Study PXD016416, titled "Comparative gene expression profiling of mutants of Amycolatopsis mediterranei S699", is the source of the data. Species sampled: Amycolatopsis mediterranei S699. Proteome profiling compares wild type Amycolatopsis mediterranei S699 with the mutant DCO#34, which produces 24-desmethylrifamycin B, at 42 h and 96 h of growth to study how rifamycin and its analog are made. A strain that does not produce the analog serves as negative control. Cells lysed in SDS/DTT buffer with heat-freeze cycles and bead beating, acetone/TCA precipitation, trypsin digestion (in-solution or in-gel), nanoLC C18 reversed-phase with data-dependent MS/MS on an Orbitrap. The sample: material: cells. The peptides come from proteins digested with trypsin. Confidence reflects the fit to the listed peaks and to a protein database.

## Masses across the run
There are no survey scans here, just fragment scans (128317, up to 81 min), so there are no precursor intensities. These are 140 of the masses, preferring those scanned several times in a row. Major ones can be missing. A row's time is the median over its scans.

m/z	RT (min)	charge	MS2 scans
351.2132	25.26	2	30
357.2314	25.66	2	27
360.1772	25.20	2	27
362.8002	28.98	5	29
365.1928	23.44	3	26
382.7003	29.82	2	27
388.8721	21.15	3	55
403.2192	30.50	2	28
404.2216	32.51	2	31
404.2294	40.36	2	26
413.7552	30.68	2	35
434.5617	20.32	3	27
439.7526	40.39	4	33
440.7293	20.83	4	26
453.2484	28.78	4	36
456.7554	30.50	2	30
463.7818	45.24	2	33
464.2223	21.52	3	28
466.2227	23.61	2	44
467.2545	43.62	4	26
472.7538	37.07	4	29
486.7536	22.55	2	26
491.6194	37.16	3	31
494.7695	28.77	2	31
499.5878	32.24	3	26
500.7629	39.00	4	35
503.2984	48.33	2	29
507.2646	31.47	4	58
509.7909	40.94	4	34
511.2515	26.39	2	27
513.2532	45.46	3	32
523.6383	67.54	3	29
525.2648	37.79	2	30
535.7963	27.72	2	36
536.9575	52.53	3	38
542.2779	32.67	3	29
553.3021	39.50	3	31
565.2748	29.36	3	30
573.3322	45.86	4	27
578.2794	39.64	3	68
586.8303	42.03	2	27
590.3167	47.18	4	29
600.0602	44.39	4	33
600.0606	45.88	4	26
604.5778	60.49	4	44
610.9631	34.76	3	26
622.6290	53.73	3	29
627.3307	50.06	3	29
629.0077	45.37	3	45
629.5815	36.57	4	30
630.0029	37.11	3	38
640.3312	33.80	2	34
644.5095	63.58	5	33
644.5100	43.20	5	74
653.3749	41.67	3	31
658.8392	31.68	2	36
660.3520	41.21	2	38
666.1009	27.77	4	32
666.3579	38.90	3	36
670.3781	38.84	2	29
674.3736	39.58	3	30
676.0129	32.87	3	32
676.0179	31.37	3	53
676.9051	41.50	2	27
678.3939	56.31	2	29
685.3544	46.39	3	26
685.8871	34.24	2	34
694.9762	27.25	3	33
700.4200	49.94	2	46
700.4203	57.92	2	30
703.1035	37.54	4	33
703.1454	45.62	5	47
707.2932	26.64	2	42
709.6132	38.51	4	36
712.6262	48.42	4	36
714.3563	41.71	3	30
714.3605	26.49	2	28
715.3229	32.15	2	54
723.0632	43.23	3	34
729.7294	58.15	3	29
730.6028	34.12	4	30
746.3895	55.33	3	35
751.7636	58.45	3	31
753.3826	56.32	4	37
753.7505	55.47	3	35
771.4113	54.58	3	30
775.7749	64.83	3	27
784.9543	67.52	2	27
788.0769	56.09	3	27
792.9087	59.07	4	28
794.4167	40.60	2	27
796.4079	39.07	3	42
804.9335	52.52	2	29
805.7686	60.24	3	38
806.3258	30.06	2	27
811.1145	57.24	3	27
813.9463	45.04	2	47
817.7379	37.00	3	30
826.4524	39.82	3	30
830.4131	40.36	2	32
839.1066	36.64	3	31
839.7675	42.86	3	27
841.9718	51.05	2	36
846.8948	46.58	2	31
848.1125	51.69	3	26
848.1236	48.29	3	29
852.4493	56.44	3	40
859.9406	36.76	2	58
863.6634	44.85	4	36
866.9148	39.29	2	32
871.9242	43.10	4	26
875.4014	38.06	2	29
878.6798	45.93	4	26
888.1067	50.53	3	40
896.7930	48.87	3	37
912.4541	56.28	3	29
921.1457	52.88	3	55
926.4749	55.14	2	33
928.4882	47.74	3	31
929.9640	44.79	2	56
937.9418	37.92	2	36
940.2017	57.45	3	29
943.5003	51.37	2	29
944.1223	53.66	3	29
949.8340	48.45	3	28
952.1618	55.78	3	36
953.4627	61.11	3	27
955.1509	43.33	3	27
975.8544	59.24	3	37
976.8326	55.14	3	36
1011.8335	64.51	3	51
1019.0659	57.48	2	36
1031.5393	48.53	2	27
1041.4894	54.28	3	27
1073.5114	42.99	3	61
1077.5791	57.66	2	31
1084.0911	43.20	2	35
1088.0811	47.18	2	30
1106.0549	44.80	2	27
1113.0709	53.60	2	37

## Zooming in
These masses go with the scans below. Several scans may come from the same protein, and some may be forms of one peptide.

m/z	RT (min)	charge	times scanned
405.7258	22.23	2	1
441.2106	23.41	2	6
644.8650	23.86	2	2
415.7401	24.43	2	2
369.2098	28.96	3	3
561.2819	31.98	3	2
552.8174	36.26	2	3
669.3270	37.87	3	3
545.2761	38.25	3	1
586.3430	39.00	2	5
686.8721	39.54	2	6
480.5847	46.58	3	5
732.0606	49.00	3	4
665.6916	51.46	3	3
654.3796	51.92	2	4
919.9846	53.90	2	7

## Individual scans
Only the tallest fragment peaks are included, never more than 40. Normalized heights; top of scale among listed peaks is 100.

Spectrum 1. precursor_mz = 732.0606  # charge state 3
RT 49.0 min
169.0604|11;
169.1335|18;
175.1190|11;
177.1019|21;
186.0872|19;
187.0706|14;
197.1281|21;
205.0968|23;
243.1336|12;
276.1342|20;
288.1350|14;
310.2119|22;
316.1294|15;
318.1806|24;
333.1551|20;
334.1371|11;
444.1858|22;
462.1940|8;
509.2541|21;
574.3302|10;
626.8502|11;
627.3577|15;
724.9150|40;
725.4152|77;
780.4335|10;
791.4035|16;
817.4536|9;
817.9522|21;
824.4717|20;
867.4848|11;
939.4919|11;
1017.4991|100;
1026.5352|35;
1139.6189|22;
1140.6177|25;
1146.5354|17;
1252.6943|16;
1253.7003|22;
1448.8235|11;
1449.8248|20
Peptide: EGFQVGQPVLISDHLNLTAR - 99%
Annotation: 175.12 = y1 | 574.33 = y5 | 824.47 = y7 | 939.49 = y8 | 1026.54 = y9 | 1139.62 = y10 | 1252.69 = y11 | 626.85 = y11^2 | 1448.82 = y13 | 724.92 = y13^2 | 817.45 = y15^2 | 187.07 = b2 | 334.14 = b3 | 462.19 = b4 | 780.43 = y14-17^2 | 169.06 = b2-18 | 316.13 = b3-18 | 444.19 = b4-18 | 310.21 = int. PVL | 333.16 = int. GFQ | 627.36 = y11^2 13C | 1140.62 = y10 13C | 1253.70 = y11 13C
Likely also present: GFIEPETLDTWR (2+, m/z 732.36): 205.10 = b2 | 318.18 = b3 | 791.40 = y6 | 1017.50 = y8 | 1146.54 = y9

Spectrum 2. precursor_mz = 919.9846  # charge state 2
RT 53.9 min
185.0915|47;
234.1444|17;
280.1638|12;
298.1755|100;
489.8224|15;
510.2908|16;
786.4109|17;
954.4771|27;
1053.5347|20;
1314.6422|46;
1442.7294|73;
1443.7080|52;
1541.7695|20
Peptide: SPIVGANFVDLTDLYSK - 99%
Annotation: 234.14 = y2 | 510.29 = y4 | 954.48 = y8 | 1053.53 = y9 | 1314.64 = y11 | 1541.77 = y14 | 185.09 = b2 | 298.18 = b3 | 786.41 = b8 | 1442.73 = b14 | 280.16 = b3-18

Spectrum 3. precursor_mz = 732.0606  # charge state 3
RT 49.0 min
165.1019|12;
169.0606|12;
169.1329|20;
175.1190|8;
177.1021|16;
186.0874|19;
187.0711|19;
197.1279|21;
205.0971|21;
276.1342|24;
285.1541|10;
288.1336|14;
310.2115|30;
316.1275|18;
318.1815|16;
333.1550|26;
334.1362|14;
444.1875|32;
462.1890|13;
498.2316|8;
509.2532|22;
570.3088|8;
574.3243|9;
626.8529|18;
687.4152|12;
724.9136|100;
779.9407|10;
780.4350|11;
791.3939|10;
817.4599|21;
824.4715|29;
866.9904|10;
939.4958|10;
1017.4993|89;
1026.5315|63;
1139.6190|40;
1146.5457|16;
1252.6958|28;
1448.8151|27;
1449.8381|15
The same precursor as scan 1 and at about the same time. Recurring here: scan 1's y8, y9, y10, y11, y11^2, y13, y13^2 and y15^2.
Peptide: EGFQVGQPVLISDHLNLTAR - 99%
Annotation: 175.12 = y1 | 574.32 = y5 | 687.42 = y6 | 824.47 = y7 | 939.50 = y8 | 1026.53 = y9 | 1139.62 = y10 | 570.31 = y10^2 | 1252.70 = y11 | 626.85 = y11^2 | 1448.82 = y13 | 724.91 = y13^2 | 817.46 = y15^2 | 866.99 = y16^2 | 187.07 = b2 | 334.14 = b3 | 165.10 = y3-18^2 | 779.94 = y14-18^2 | 780.44 = y14-17^2 | 169.06 = b2-18 | 316.13 = b3-18 | 444.19 = b4-18 | 169.13 = int. PV-28 | 177.10 = int. GF-28 | 186.09 = int. GQ | 197.13 = int. PV | 205.10 = int. GF | 276.13 = int. FQ | 285.15 = int. QVG | 310.21 = int. PVL | 333.16 = int. GFQ

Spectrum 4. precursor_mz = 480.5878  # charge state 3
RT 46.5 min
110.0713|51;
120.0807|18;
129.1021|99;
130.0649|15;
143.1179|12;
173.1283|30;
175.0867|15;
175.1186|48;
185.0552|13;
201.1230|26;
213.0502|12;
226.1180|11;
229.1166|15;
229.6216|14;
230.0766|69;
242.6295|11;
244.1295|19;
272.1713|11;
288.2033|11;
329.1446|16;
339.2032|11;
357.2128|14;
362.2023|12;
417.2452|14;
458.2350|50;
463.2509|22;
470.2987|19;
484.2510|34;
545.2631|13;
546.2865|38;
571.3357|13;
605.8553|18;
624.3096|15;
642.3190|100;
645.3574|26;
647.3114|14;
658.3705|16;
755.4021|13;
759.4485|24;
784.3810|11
Peptide: DNVLDKLPSPADR - 99%
Annotation: 175.12 = y1 | 458.24 = y4 | 229.62 = y4^2 | 545.26 = y5 | 642.32 = y6 | 755.40 = y7 | 230.08 = b2 | 329.14 = b3 | 624.31 = y6-18 | 213.05 = b2-17 | 357.21 = int. LDK | 470.30 = int. LDKL

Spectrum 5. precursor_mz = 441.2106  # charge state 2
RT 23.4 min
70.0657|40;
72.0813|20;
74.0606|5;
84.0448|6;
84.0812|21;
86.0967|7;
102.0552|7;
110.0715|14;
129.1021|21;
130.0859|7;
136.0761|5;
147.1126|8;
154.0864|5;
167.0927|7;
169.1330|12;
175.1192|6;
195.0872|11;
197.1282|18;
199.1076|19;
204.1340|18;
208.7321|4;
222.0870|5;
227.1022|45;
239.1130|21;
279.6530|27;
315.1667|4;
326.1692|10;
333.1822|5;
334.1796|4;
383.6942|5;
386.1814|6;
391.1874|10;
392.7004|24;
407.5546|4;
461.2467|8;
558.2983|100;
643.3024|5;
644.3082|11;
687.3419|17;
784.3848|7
Peptide: THFYEGK - 99%
Annotation: 147.11 = y1 | 204.13 = y2 | 643.30 = y5 | 239.11 = b2 | 386.18 = b3 | 129.10 = y1-18 | 130.09 = y1-17 | 315.17 = y3-18 | 74.06 = a1 | 84.04 = imm E-18 | 84.08 = imm K-17 | 102.06 = imm E | 110.07 = imm H | 136.08 = imm Y

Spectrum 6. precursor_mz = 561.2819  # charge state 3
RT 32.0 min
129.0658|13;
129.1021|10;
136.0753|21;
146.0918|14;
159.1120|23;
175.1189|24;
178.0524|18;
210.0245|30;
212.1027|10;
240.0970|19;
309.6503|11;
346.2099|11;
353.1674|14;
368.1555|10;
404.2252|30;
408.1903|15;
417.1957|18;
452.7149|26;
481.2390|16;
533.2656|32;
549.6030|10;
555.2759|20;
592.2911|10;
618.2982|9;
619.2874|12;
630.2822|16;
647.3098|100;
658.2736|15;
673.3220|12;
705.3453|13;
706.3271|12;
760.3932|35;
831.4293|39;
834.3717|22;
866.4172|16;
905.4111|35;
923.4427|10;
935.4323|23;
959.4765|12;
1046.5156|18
Peptide: QQEIHSQALNETQR - 99%
Annotation: 175.12 = y1 | 404.23 = y3 | 533.27 = y4 | 647.31 = y5 | 760.39 = y6 | 831.43 = y7 | 959.48 = y8 | 1046.52 = y9 | 592.29 = y10^2 | 630.28 = y5-17 | 240.10 = b2-17 | 368.16 = b3-18 | 481.24 = b4-18 | 618.30 = b5-18 | 619.29 = b5-17 | 309.65 = b5-18^2 | 353.17 = b6-18^2 | 834.37 = b7-17 | 417.20 = b7-18^2 | 905.41 = b8-17 | 452.71 = b8-18^2 | 555.28 = precursor-18^3

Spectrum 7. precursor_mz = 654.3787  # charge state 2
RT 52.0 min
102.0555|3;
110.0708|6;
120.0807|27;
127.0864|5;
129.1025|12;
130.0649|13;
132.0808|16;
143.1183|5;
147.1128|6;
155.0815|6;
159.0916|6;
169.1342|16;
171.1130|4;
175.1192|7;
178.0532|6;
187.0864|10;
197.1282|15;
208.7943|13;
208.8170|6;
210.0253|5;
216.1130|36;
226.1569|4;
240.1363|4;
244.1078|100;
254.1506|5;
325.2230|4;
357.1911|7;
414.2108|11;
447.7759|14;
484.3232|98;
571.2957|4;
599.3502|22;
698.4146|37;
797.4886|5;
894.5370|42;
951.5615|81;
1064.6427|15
Peptide: GWLGPVVDPVLR - 99%
Annotation: 175.12 = y1 | 484.32 = y4 | 599.35 = y5 | 698.41 = y6 | 797.49 = y7 | 894.54 = y8 | 447.78 = y8^2 | 951.56 = y9 | 1064.64 = y10 | 244.11 = b2 | 357.19 = b3 | 414.21 = b4 | 216.11 = a2 | 127.09 = int. GP-28 | 143.12 = int. LG-28 | 155.08 = int. GP | 169.13 = int. PV-28 | 171.11 = int. LG | 197.13 = int. PV | 254.15 = int. GPV | 159.09 = imm W

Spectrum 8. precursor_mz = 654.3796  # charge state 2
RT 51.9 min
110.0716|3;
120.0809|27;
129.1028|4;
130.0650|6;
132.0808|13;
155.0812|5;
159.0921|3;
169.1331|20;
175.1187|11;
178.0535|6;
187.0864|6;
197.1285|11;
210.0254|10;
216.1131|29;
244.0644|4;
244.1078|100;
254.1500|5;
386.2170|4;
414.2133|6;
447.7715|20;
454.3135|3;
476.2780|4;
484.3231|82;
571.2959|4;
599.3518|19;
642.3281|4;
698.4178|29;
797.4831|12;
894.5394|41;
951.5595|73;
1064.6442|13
Same precursor as scan 7 and at about the same time. Recurring here: scan 7's y4, y5, y6, y7, y8, y8^2, y9 and y10.
Peptide: GWLGPVVDPVLR - 99%
Annotation: 175.12 = y1 | 484.32 = y4 | 599.35 = y5 | 698.42 = y6 | 797.48 = y7 | 894.54 = y8 | 447.77 = y8^2 | 951.56 = y9 | 1064.64 = y10 | 244.11 = b2 | 414.21 = b4 | 216.11 = a2 | 386.22 = a4 | 155.08 = int. GP | 169.13 = int. PV-28 | 197.13 = int. PV | 254.15 = int. GPV | 159.09 = imm W

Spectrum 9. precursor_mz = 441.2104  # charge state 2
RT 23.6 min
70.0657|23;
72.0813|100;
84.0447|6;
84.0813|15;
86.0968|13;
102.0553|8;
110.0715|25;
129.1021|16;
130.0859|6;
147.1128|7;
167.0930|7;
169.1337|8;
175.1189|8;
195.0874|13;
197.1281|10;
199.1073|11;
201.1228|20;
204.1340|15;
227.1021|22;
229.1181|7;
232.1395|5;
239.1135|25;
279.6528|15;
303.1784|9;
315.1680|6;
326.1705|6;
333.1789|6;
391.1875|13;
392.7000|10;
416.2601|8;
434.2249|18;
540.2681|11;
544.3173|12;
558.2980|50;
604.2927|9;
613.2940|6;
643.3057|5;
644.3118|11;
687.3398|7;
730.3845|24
The same precursor as scan 5 and at about the same time. The peaks in common include that scan's b2, y1, y2 and y5.
Peptide: THFYEGK - 99%
Annotation: 147.11 = y1 | 204.13 = y2 | 333.18 = y3 | 643.31 = y5 | 239.11 = b2 | 129.10 = y1-18 | 130.09 = y1-17 | 315.17 = y3-18 | 84.04 = imm E-18 | 84.08 = imm K-17 | 102.06 = imm E | 110.07 = imm H

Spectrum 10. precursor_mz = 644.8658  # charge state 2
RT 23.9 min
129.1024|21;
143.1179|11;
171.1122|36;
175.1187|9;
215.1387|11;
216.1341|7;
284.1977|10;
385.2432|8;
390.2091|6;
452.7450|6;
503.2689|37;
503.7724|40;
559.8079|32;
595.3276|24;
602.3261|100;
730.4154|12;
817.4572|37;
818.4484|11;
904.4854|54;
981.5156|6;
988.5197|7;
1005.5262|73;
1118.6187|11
Peptide: VAITSSKPQTTR - 99%
Annotation: 175.12 = y1 | 602.33 = y5 | 730.42 = y6 | 817.46 = y7 | 904.49 = y8 | 452.75 = y8^2 | 1005.53 = y9 | 503.27 = y9^2 | 1118.62 = y10 | 559.81 = y10^2 | 595.33 = y11^2 | 171.11 = b2 | 284.20 = b3 | 385.24 = b4 | 988.52 = y9-17 | 143.12 = a2 | 215.14 = int. IT | 216.13 = int. SK | 503.77 = y9^2 13C

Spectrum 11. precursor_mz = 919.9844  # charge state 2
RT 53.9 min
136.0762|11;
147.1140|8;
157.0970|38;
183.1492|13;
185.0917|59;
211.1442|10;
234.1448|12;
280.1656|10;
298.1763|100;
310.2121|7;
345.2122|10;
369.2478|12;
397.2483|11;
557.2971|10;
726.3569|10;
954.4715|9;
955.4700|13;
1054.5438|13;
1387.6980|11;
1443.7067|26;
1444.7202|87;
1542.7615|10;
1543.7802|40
The same precursor as scan 2 and at about the same time. Shared peaks include that scan's b2, b3, y2 and y8.
Peptide: SPIVGANFVDLTDLYSK - 90%
Annotation: 147.11 = y1 | 234.14 = y2 | 726.36 = y6 | 954.47 = y8 | 185.09 = b2 | 298.18 = b3 | 397.25 = b4 | 280.17 = b3-18 | 157.10 = a2 | 369.25 = a4 | 183.15 = int. PI-28 | 211.14 = int. PI | 310.21 = int. PIV | 136.08 = imm Y

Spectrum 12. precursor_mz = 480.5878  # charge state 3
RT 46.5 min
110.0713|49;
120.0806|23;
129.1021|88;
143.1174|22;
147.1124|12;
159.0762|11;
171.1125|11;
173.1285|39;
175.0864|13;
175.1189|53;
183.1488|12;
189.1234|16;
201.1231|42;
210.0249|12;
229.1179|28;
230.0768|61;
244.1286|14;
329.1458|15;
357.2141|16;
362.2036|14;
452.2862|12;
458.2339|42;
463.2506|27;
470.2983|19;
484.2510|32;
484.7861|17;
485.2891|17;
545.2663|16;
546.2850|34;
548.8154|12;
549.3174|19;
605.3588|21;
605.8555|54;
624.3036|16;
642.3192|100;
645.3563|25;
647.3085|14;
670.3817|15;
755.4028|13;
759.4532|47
Same precursor as scan 4 and at about the same time. Shared peaks include that scan's b2, b3, y1, y4, y5, y6 and y7.
Peptide: DNVLDKLPSPADR - 99%
Annotation: 175.12 = y1 | 458.23 = y4 | 545.27 = y5 | 642.32 = y6 | 755.40 = y7 | 230.08 = b2 | 329.15 = b3 | 624.30 = y6-18 | 357.21 = int. LDK | 470.30 = int. LDKL

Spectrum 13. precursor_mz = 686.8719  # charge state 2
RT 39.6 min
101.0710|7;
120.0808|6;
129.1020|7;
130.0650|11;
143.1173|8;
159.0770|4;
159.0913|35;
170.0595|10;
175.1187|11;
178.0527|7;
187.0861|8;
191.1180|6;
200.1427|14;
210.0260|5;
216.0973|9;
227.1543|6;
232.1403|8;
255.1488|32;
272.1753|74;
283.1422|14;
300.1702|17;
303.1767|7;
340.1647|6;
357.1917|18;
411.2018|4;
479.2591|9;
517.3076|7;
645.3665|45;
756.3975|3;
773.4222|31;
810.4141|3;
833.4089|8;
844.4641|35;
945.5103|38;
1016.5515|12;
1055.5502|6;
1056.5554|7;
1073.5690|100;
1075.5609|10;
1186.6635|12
Peptide: WLGATAQGATLAGR - 99%
Annotation: 175.12 = y1 | 232.14 = y2 | 303.18 = y3 | 517.31 = y5 | 645.37 = y7 | 773.42 = y8 | 844.46 = y9 | 945.51 = y10 | 1016.55 = y11 | 1073.57 = y12 | 300.17 = b2 | 357.19 = b3 | 756.40 = y8-17 | 1055.55 = y12-18 | 272.18 = a2 | 101.07 = imm Q | 159.09 = imm W | 1056.56 = y12-18 13C

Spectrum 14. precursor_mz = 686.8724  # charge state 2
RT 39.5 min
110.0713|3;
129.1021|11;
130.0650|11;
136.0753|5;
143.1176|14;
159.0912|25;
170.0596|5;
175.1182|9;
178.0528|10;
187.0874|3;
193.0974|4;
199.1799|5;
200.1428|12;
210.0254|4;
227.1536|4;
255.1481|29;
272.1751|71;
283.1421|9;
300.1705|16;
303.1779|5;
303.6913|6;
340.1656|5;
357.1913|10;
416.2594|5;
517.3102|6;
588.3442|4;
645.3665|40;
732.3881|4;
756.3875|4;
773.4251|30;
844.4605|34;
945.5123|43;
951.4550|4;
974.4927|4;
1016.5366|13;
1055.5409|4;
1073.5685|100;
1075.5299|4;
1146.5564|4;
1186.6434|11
Same precursor as scan 13 and at about the same time. Recurring here: scan 13's y3, y5, y7, y8, y9, y10, y11 and y12.
Peptide: WLGATAQGATLAGR - 99%
Annotation: 175.12 = y1 | 303.18 = y3 | 416.26 = y4 | 517.31 = y5 | 588.34 = y6 | 645.37 = y7 | 773.43 = y8 | 844.46 = y9 | 945.51 = y10 | 1016.54 = y11 | 1073.57 = y12 | 1186.64 = y13 | 300.17 = b2 | 357.19 = b3 | 272.18 = a2 | 159.09 = imm W

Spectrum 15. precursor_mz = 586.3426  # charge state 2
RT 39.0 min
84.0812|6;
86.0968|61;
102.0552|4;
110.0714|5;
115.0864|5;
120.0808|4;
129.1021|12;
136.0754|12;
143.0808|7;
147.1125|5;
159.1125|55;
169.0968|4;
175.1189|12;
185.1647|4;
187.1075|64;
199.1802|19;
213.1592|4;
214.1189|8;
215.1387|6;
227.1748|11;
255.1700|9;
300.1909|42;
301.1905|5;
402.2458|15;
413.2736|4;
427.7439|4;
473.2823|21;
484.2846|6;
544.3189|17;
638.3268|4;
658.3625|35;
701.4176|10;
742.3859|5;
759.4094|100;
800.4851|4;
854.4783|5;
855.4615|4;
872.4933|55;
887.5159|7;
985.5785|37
Peptide: SVLLTNAAGGLR - 99%
Annotation: 175.12 = y1 | 402.25 = y4 | 473.28 = y5 | 544.32 = y6 | 658.36 = y7 | 759.41 = y8 | 872.49 = y9 | 985.58 = y10 | 187.11 = b2 | 300.19 = b3 | 413.27 = b4 | 742.39 = y8-17 | 854.48 = y9-18 | 855.46 = y9-17 | 427.74 = y9-18^2 | 484.28 = y10-18^2 | 169.10 = b2-18 | 159.11 = a2 | 185.16 = int. VL-28 | 199.18 = int. LL-28 | 213.16 = int. VL | 215.14 = int. LT | 227.17 = int. LL | 86.10 = imm L/I
Likely also present: AAAASVGVDAVLK (2+, m/z 586.34): 143.08 = b2 | 147.11 = y1 | 214.12 = b3 | 701.42 = y7 | 800.49 = y8 | 887.52 = y9

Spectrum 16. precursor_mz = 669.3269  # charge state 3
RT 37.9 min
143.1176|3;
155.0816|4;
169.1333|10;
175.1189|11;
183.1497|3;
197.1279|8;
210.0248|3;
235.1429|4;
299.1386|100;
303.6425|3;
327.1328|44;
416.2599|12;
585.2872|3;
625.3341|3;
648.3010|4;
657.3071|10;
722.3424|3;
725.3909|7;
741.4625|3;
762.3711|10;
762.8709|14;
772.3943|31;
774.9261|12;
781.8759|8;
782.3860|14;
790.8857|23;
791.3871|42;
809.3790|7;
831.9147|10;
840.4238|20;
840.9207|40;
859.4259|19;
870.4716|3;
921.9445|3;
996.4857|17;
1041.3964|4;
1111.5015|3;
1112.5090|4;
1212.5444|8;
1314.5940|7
Peptide: YYVGPLTTDHSPSGDQIR - 99%
Annotation: 175.12 = y1 | 416.26 = y3 | 772.39 = y7 | 859.43 = y8 | 996.49 = y9 | 1111.50 = y10 | 1212.54 = y11 | 657.31 = y12^2 | 762.37 = y14^2 | 790.89 = y15^2 | 840.42 = y16^2 | 921.94 = y17^2 | 327.13 = b2 | 648.30 = y12-18^2 | 781.88 = y15-18^2 | 831.91 = y16-17^2 | 299.14 = a2 | 155.08 = int. GP | 762.87 = y14^2 13C | 791.39 = y15^2 13C | 1112.51 = y10 13C

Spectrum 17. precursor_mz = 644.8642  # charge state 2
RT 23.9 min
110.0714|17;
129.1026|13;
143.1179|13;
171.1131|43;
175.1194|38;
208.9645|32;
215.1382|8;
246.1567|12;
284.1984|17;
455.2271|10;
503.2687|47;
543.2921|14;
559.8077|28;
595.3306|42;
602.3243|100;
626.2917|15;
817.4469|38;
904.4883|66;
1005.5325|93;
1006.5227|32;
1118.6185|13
The same precursor as scan 10 and at about the same time. The peaks in common include scan 10's y5, y7, y8, y9, y9^2, y10, y10^2 and y11^2.
Peptide: VAITSSKPQTTR - 99%
Annotation: 175.12 = y1 | 602.32 = y5 | 817.45 = y7 | 904.49 = y8 | 1005.53 = y9 | 503.27 = y9^2 | 1118.62 = y10 | 559.81 = y10^2 | 595.33 = y11^2 | 171.11 = b2 | 284.20 = b3 | 143.12 = a2 | 215.14 = int. IT

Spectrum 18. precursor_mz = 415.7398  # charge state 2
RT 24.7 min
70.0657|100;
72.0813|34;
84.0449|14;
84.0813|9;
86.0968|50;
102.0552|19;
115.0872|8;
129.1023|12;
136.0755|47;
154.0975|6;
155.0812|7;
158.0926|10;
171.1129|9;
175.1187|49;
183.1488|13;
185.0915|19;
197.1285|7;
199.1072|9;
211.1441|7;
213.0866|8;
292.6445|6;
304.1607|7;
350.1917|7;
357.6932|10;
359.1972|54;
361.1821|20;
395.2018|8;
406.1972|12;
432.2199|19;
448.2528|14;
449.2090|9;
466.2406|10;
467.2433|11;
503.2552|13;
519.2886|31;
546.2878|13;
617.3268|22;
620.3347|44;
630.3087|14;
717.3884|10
Peptide: LPTATATR - 99%
Annotation: 175.12 = y1 | 448.25 = y4 | 519.29 = y5 | 620.33 = y6 | 717.39 = y7 | 359.20 = y7^2 | 211.14 = b2 | 158.09 = y1-17 | 350.19 = y7-18^2 | 183.15 = a2 | 171.11 = int. PT-28 | 199.11 = int. PT | 70.07 = imm P | 86.10 = imm L/I

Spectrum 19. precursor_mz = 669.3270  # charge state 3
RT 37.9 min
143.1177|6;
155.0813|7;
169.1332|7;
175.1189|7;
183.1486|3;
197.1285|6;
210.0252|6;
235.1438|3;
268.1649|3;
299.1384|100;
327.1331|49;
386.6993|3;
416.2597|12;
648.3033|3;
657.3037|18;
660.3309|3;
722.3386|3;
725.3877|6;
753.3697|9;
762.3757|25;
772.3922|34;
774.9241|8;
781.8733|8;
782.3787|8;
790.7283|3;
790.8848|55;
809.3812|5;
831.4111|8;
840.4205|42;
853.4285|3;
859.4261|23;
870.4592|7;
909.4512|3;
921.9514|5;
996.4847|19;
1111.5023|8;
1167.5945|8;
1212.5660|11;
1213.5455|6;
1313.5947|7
The same precursor as scan 16 and at about the same time. The peaks in common include scan 16's y9, y10, y11, y12^2, y14^2, y15^2, y16^2 and y17^2.
Peptide: YYVGPLTTDHSPSGDQIR - 99%
Annotation: 175.12 = y1 | 416.26 = y3 | 772.39 = y7 | 386.70 = y7^2 | 859.43 = y8 | 996.48 = y9 | 1111.50 = y10 | 1212.57 = y11 | 1313.59 = y12 | 657.30 = y12^2 | 762.38 = y14^2 | 790.88 = y15^2 | 840.42 = y16^2 | 921.95 = y17^2 | 327.13 = b2 | 648.30 = y12-18^2 | 753.37 = y14-18^2 | 781.87 = y15-18^2 | 782.38 = y15-17^2 | 831.41 = y16-18^2 | 299.14 = a2 | 155.08 = int. GP | 268.16 = int. GPL

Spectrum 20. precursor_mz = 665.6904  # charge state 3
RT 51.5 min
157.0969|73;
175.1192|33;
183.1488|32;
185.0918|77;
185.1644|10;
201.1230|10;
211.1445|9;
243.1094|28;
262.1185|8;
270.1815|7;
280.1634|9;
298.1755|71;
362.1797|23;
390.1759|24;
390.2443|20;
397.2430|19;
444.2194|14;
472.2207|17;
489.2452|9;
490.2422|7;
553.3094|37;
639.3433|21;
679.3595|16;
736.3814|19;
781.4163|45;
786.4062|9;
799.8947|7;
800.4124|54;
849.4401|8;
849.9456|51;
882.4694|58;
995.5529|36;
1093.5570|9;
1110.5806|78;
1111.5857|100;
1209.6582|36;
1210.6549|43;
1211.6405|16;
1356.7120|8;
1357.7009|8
Compared with scan 2, this peptide measures about 156.09 Da heavier. Shared peaks include that scan's b2, b3 and b8. Shifted by that mass: scan 2's y2 to 390.24 (y3 here), y8 to 1110.58 (y9 here).
Peptide: SPIVGANFVDLTDLYSKR - 99%
Annotation: 175.12 = y1 | 390.24 = y3 | 553.31 = y4 | 781.42 = y6 | 882.47 = y7 | 995.55 = y8 | 1110.58 = y9 | 1209.66 = y10 | 1356.71 = y11 | 849.44 = y15^2 | 185.09 = b2 | 298.18 = b3 | 397.24 = b4 | 639.34 = b7 | 786.41 = b8 | 1093.56 = y9-17 | 280.16 = b3-18 | 157.10 = a2 | 270.18 = a3 | 183.15 = int. PI-28 | 211.14 = int. PI | 243.11 = int. GAN | 262.12 = int. NF | 390.18 = int. GANF | 1111.59 = y9 13C | 1210.65 = y10 13C

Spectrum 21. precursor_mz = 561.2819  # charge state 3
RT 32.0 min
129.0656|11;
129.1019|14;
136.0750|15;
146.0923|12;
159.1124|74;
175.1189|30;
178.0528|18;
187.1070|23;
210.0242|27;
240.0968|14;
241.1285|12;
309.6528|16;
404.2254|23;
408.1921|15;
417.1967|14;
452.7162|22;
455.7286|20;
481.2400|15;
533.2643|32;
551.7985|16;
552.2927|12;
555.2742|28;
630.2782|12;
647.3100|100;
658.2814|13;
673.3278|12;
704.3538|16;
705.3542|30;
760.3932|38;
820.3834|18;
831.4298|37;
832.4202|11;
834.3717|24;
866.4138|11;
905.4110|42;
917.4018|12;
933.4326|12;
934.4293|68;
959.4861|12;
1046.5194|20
Same precursor as scan 6 and at about the same time. The peaks in common include scan 6's y1, y3, y4, y5, y6, y7, y8 and y9.
Peptide: QQEIHSQALNETQR - 99%
Annotation: 175.12 = y1 | 404.23 = y3 | 533.26 = y4 | 647.31 = y5 | 760.39 = y6 | 831.43 = y7 | 959.49 = y8 | 1046.52 = y9 | 630.28 = y5-17 | 704.35 = y12-18^2 | 240.10 = b2-17 | 481.24 = b4-18 | 309.65 = b5-18^2 | 834.37 = b7-17 | 417.20 = b7-18^2 | 905.41 = b8-17 | 452.72 = b8-18^2 | 555.27 = precursor-18^3

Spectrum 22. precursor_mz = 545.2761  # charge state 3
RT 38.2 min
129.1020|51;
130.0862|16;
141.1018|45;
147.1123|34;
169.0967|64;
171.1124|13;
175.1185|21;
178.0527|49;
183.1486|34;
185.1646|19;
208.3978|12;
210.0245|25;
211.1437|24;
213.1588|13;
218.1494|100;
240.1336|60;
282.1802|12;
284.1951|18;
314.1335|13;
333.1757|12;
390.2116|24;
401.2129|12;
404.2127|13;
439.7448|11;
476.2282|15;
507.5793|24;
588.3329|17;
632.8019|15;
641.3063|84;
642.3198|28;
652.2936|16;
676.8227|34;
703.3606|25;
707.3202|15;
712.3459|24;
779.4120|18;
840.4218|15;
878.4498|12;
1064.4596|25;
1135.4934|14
Peptide: LPAAPTDQHDALADAK - 99%
Annotation: 147.11 = y1 | 218.15 = y2 | 333.18 = y3 | 404.21 = y4 | 588.33 = y6 | 703.36 = y7 | 840.42 = y8 | 641.31 = y12^2 | 676.82 = y13^2 | 712.35 = y14^2 | 507.58 = y15^3 | 211.14 = b2 | 282.18 = b3 | 129.10 = y1-18 | 130.09 = y1-17 | 476.23 = y9-17^2 | 642.32 = b13-18^2 | 183.15 = a2 | 141.10 = int. PA-28 | 169.10 = int. PA | 240.13 = int. PAA | 314.13 = int. PTD

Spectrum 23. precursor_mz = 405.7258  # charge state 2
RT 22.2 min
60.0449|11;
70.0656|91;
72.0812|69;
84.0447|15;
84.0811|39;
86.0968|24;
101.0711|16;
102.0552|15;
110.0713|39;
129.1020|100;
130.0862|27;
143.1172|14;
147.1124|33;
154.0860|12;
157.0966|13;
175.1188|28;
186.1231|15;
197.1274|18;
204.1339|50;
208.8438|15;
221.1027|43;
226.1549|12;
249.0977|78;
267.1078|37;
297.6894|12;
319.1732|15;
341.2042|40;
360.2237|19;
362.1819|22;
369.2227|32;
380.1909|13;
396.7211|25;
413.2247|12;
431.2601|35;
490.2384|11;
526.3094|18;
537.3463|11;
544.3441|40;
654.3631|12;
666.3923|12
Peptide: EHLAGVGK - 99%
Annotation: 147.11 = y1 | 204.13 = y2 | 360.22 = y4 | 431.26 = y5 | 544.34 = y6 | 341.20 = y7^2 | 267.11 = b2 | 380.19 = b3 | 129.10 = y1-18 | 130.09 = y1-17 | 186.12 = y2-18 | 249.10 = b2-18 | 362.18 = b3-18 | 490.24 = b5-18 | 102.06 = a1 | 396.72 = precursor-18^2 | 157.10 = int. GV | 72.08 = imm V | 84.04 = imm E-18 | 84.08 = imm K-17 | 86.10 = imm L/I | 110.07 = imm H

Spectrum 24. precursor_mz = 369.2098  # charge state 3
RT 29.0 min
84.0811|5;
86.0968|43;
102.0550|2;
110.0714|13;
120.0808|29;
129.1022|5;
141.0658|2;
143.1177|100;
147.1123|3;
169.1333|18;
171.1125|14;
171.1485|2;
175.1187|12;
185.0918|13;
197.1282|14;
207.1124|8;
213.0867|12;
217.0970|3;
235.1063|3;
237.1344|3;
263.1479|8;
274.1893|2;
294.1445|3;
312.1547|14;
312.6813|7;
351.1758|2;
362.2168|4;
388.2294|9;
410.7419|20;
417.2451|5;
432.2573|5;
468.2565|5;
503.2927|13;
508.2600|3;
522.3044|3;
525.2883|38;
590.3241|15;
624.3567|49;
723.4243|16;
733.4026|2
Peptide: GIDPVVHNVR - 99%
Annotation: 175.12 = y1 | 274.19 = y2 | 388.23 = y3 | 525.29 = y4 | 263.15 = y4^2 | 624.36 = y5 | 312.68 = y5^2 | 723.42 = y6 | 362.22 = y6^2 | 410.74 = y7^2 | 468.26 = y8^2 | 171.11 = b2 | 508.26 = y4-17 | 143.12 = a2 | 169.13 = int. PV-28 | 185.09 = int. DP-28 | 197.13 = int. PV | 213.09 = int. DP | 237.13 = int. VH | 312.15 = int. DPV | 351.18 = int. VHN | 86.10 = imm L/I | 110.07 = imm H

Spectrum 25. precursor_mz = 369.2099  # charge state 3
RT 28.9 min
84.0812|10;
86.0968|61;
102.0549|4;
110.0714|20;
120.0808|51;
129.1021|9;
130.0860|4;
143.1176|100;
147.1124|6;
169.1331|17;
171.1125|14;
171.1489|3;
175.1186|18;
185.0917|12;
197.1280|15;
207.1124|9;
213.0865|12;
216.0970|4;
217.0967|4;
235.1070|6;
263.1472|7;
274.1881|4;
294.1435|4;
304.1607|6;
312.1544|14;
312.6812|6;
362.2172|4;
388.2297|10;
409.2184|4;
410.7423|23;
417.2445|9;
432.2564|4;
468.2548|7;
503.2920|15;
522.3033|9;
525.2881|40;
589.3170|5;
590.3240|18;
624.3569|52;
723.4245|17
Same precursor as scan 24 and at about the same time. Shared peaks include that scan's y4, y4^2, y5, y5^2, y6, y6^2, y7^2 and y8^2.
Peptide: GIDPVVHNVR - 99%
Annotation: 175.12 = y1 | 274.19 = y2 | 388.23 = y3 | 525.29 = y4 | 263.15 = y4^2 | 624.36 = y5 | 312.68 = y5^2 | 723.42 = y6 | 362.22 = y6^2 | 410.74 = y7^2 | 468.25 = y8^2 | 171.11 = b2 | 143.12 = a2 | 169.13 = int. PV-28 | 185.09 = int. DP-28 | 197.13 = int. PV | 213.09 = int. DP | 312.15 = int. DPV | 86.10 = imm L/I | 110.07 = imm H

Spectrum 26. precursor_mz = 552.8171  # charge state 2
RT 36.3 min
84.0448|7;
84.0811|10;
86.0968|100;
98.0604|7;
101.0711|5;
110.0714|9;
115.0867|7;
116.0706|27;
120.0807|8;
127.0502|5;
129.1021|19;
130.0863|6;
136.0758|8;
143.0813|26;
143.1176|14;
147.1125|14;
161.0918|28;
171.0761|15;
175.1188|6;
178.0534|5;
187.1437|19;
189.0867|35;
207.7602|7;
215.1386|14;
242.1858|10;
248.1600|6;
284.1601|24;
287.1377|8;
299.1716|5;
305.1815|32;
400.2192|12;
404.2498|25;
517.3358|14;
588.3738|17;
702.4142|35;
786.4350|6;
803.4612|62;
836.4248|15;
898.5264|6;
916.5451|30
Peptide: STLTNALVGTK - 99%
Annotation: 147.11 = y1 | 248.16 = y2 | 305.18 = y3 | 404.25 = y4 | 517.34 = y5 | 588.37 = y6 | 702.41 = y7 | 803.46 = y8 | 916.55 = y9 | 189.09 = b2 | 129.10 = y1-18 | 130.09 = y1-17 | 786.44 = y8-17 | 898.53 = y9-18 | 171.08 = b2-18 | 284.16 = b3-18 | 161.09 = a2 | 187.14 = int. TL-28 | 215.14 = int. TL | 299.17 = int. NAL | 400.22 = int. LTNA | 84.08 = imm K-17 | 86.10 = imm L/I

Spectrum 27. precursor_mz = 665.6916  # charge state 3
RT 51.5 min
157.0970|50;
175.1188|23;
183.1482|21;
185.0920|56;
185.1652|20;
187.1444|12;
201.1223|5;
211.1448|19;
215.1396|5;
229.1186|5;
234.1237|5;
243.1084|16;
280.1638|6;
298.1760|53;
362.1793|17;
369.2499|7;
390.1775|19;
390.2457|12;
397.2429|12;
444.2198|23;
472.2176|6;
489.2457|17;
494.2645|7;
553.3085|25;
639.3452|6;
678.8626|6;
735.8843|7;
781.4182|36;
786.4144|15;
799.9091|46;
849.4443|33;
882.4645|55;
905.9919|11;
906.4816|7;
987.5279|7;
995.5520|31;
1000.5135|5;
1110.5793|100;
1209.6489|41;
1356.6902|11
Same precursor as scan 20 and at about the same time. Shared peaks include that scan's y3, y4, y6, y7, y8, y9, y10 and y15^2.
Peptide: SPIVGANFVDLTDLYSKR - 99%
Annotation: 175.12 = y1 | 390.25 = y3 | 553.31 = y4 | 781.42 = y6 | 882.46 = y7 | 995.55 = y8 | 1110.58 = y9 | 1209.65 = y10 | 678.86 = y11^2 | 735.88 = y12^2 | 799.91 = y14^2 | 849.44 = y15^2 | 905.99 = y16^2 | 185.09 = b2 | 298.18 = b3 | 397.24 = b4 | 639.35 = b7 | 786.41 = b8 | 1000.51 = b10 | 280.16 = b3-18 | 157.10 = a2 | 369.25 = a4 | 183.15 = int. PI-28 | 187.14 = int. LT-28 | 201.12 = int. DL-28 | 211.14 = int. PI | 215.14 = int. LT | 229.12 = int. DL | 243.11 = int. GAN | 390.18 = int. GANF

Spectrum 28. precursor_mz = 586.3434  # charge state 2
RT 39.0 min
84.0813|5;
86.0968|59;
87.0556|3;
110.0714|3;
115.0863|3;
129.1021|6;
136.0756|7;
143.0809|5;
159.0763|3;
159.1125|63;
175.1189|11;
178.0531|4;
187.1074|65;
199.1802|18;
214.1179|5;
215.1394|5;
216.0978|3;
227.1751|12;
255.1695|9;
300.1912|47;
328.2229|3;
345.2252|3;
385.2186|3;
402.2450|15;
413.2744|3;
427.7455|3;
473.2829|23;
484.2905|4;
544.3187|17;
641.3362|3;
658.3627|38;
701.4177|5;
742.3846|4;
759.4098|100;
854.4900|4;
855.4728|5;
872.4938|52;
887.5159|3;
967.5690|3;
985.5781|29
The same precursor as scan 15 and at about the same time. Shared peaks include scan 15's y1, y4, y5, y6, y7, y8, y9 and y10.
Peptide: SVLLTNAAGGLR - 99%
Annotation: 175.12 = y1 | 345.23 = y3 | 402.25 = y4 | 473.28 = y5 | 544.32 = y6 | 658.36 = y7 | 759.41 = y8 | 872.49 = y9 | 985.58 = y10 | 187.11 = b2 | 300.19 = b3 | 413.27 = b4 | 385.22 = y4-17 | 641.34 = y7-17 | 742.38 = y8-17 | 854.49 = y9-18 | 855.47 = y9-17 | 427.75 = y9-18^2 | 967.57 = y10-18 | 484.29 = y10-18^2 | 159.11 = a2 | 115.09 = int. AA-28 | 143.08 = int. AA | 199.18 = int. LL-28 | 215.14 = int. LT | 216.10 = int. TN | 227.18 = int. LL | 328.22 = int. LLT | 86.10 = imm L/I | 87.06 = imm N

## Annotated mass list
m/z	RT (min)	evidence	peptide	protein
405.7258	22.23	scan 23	EHLAGVGK	PPE family domain-containing protein (A0A9R0P005)
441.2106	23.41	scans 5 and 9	THFYEGK	Purine-nucleoside phosphorylase (A0A9R0U6C5)
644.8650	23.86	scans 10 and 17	VAITSSKPQTTR	era
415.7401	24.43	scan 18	LPTATATR	PPE family domain-containing protein (A0A9R0P005)
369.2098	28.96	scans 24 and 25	GIDPVVHNVR	Purine-nucleoside phosphorylase (A0A9R0U6C5)
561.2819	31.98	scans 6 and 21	QQEIHSQALNETQR	PPE family domain-containing protein (A0A9R0P005)
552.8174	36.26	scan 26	STLTNALVGTK	era
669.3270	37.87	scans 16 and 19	YYVGPLTTDHSPSGDQIR	PPE family domain-containing protein (A0A9R0P005)
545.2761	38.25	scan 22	LPAAPTDQHDALADAK	3'-5' exoribonuclease (A0A9R0NUV5)
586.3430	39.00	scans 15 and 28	SVLLTNAAGGLR	Purine-nucleoside phosphorylase (A0A9R0U6C5)
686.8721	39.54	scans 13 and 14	WLGATAQGATLAGR	PPE family domain-containing protein (A0A9R0P005)
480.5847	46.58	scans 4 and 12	DNVLDKLPSPADR	3'-5' exoribonuclease (A0A9R0NUV5)
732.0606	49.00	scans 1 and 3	EGFQVGQPVLISDHLNLTAR	Purine-nucleoside phosphorylase (A0A9R0U6C5)
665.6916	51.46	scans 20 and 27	SPIVGANFVDLTDLYSKR	Purine-nucleoside phosphorylase (A0A9R0U6C5)
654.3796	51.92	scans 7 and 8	GWLGPVVDPVLR	PPE family domain-containing protein (A0A9R0P005)
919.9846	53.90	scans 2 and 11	SPIVGANFVDLTDLYSK	Purine-nucleoside phosphorylase (A0A9R0U6C5)

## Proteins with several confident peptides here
- Scans 1, 2, 3, 5, 9, 11, 15, 20, 24, 25, 27 and 28: 6 peptides of Purine-nucleoside phosphorylase (RAM_04630, A0A9R0U6C5). These scans cover residues 80-96 and 105-154 of its 259 residues.
- Scans 4, 12 and 22: 2 peptides of 3'-5' exoribonuclease (RAM_12500, A0A9R0NUV5). These scans cover residues 49-61 and 131-146 of its 162 residues.
- Scans 6, 7, 8, 13, 14, 16, 18, 19, 21 and 23: 6 peptides of PPE family domain-containing protein (RAM_26675, A0A9R0P005). These scans cover residues 33-50, 64-75, 174-209 and 284-291 of its 687 residues.
- Scans 10, 17 and 26: 2 peptides of GTPase Era (era, A0A9R0P2P6). These scans cover residues 20-42 of its 303 residues.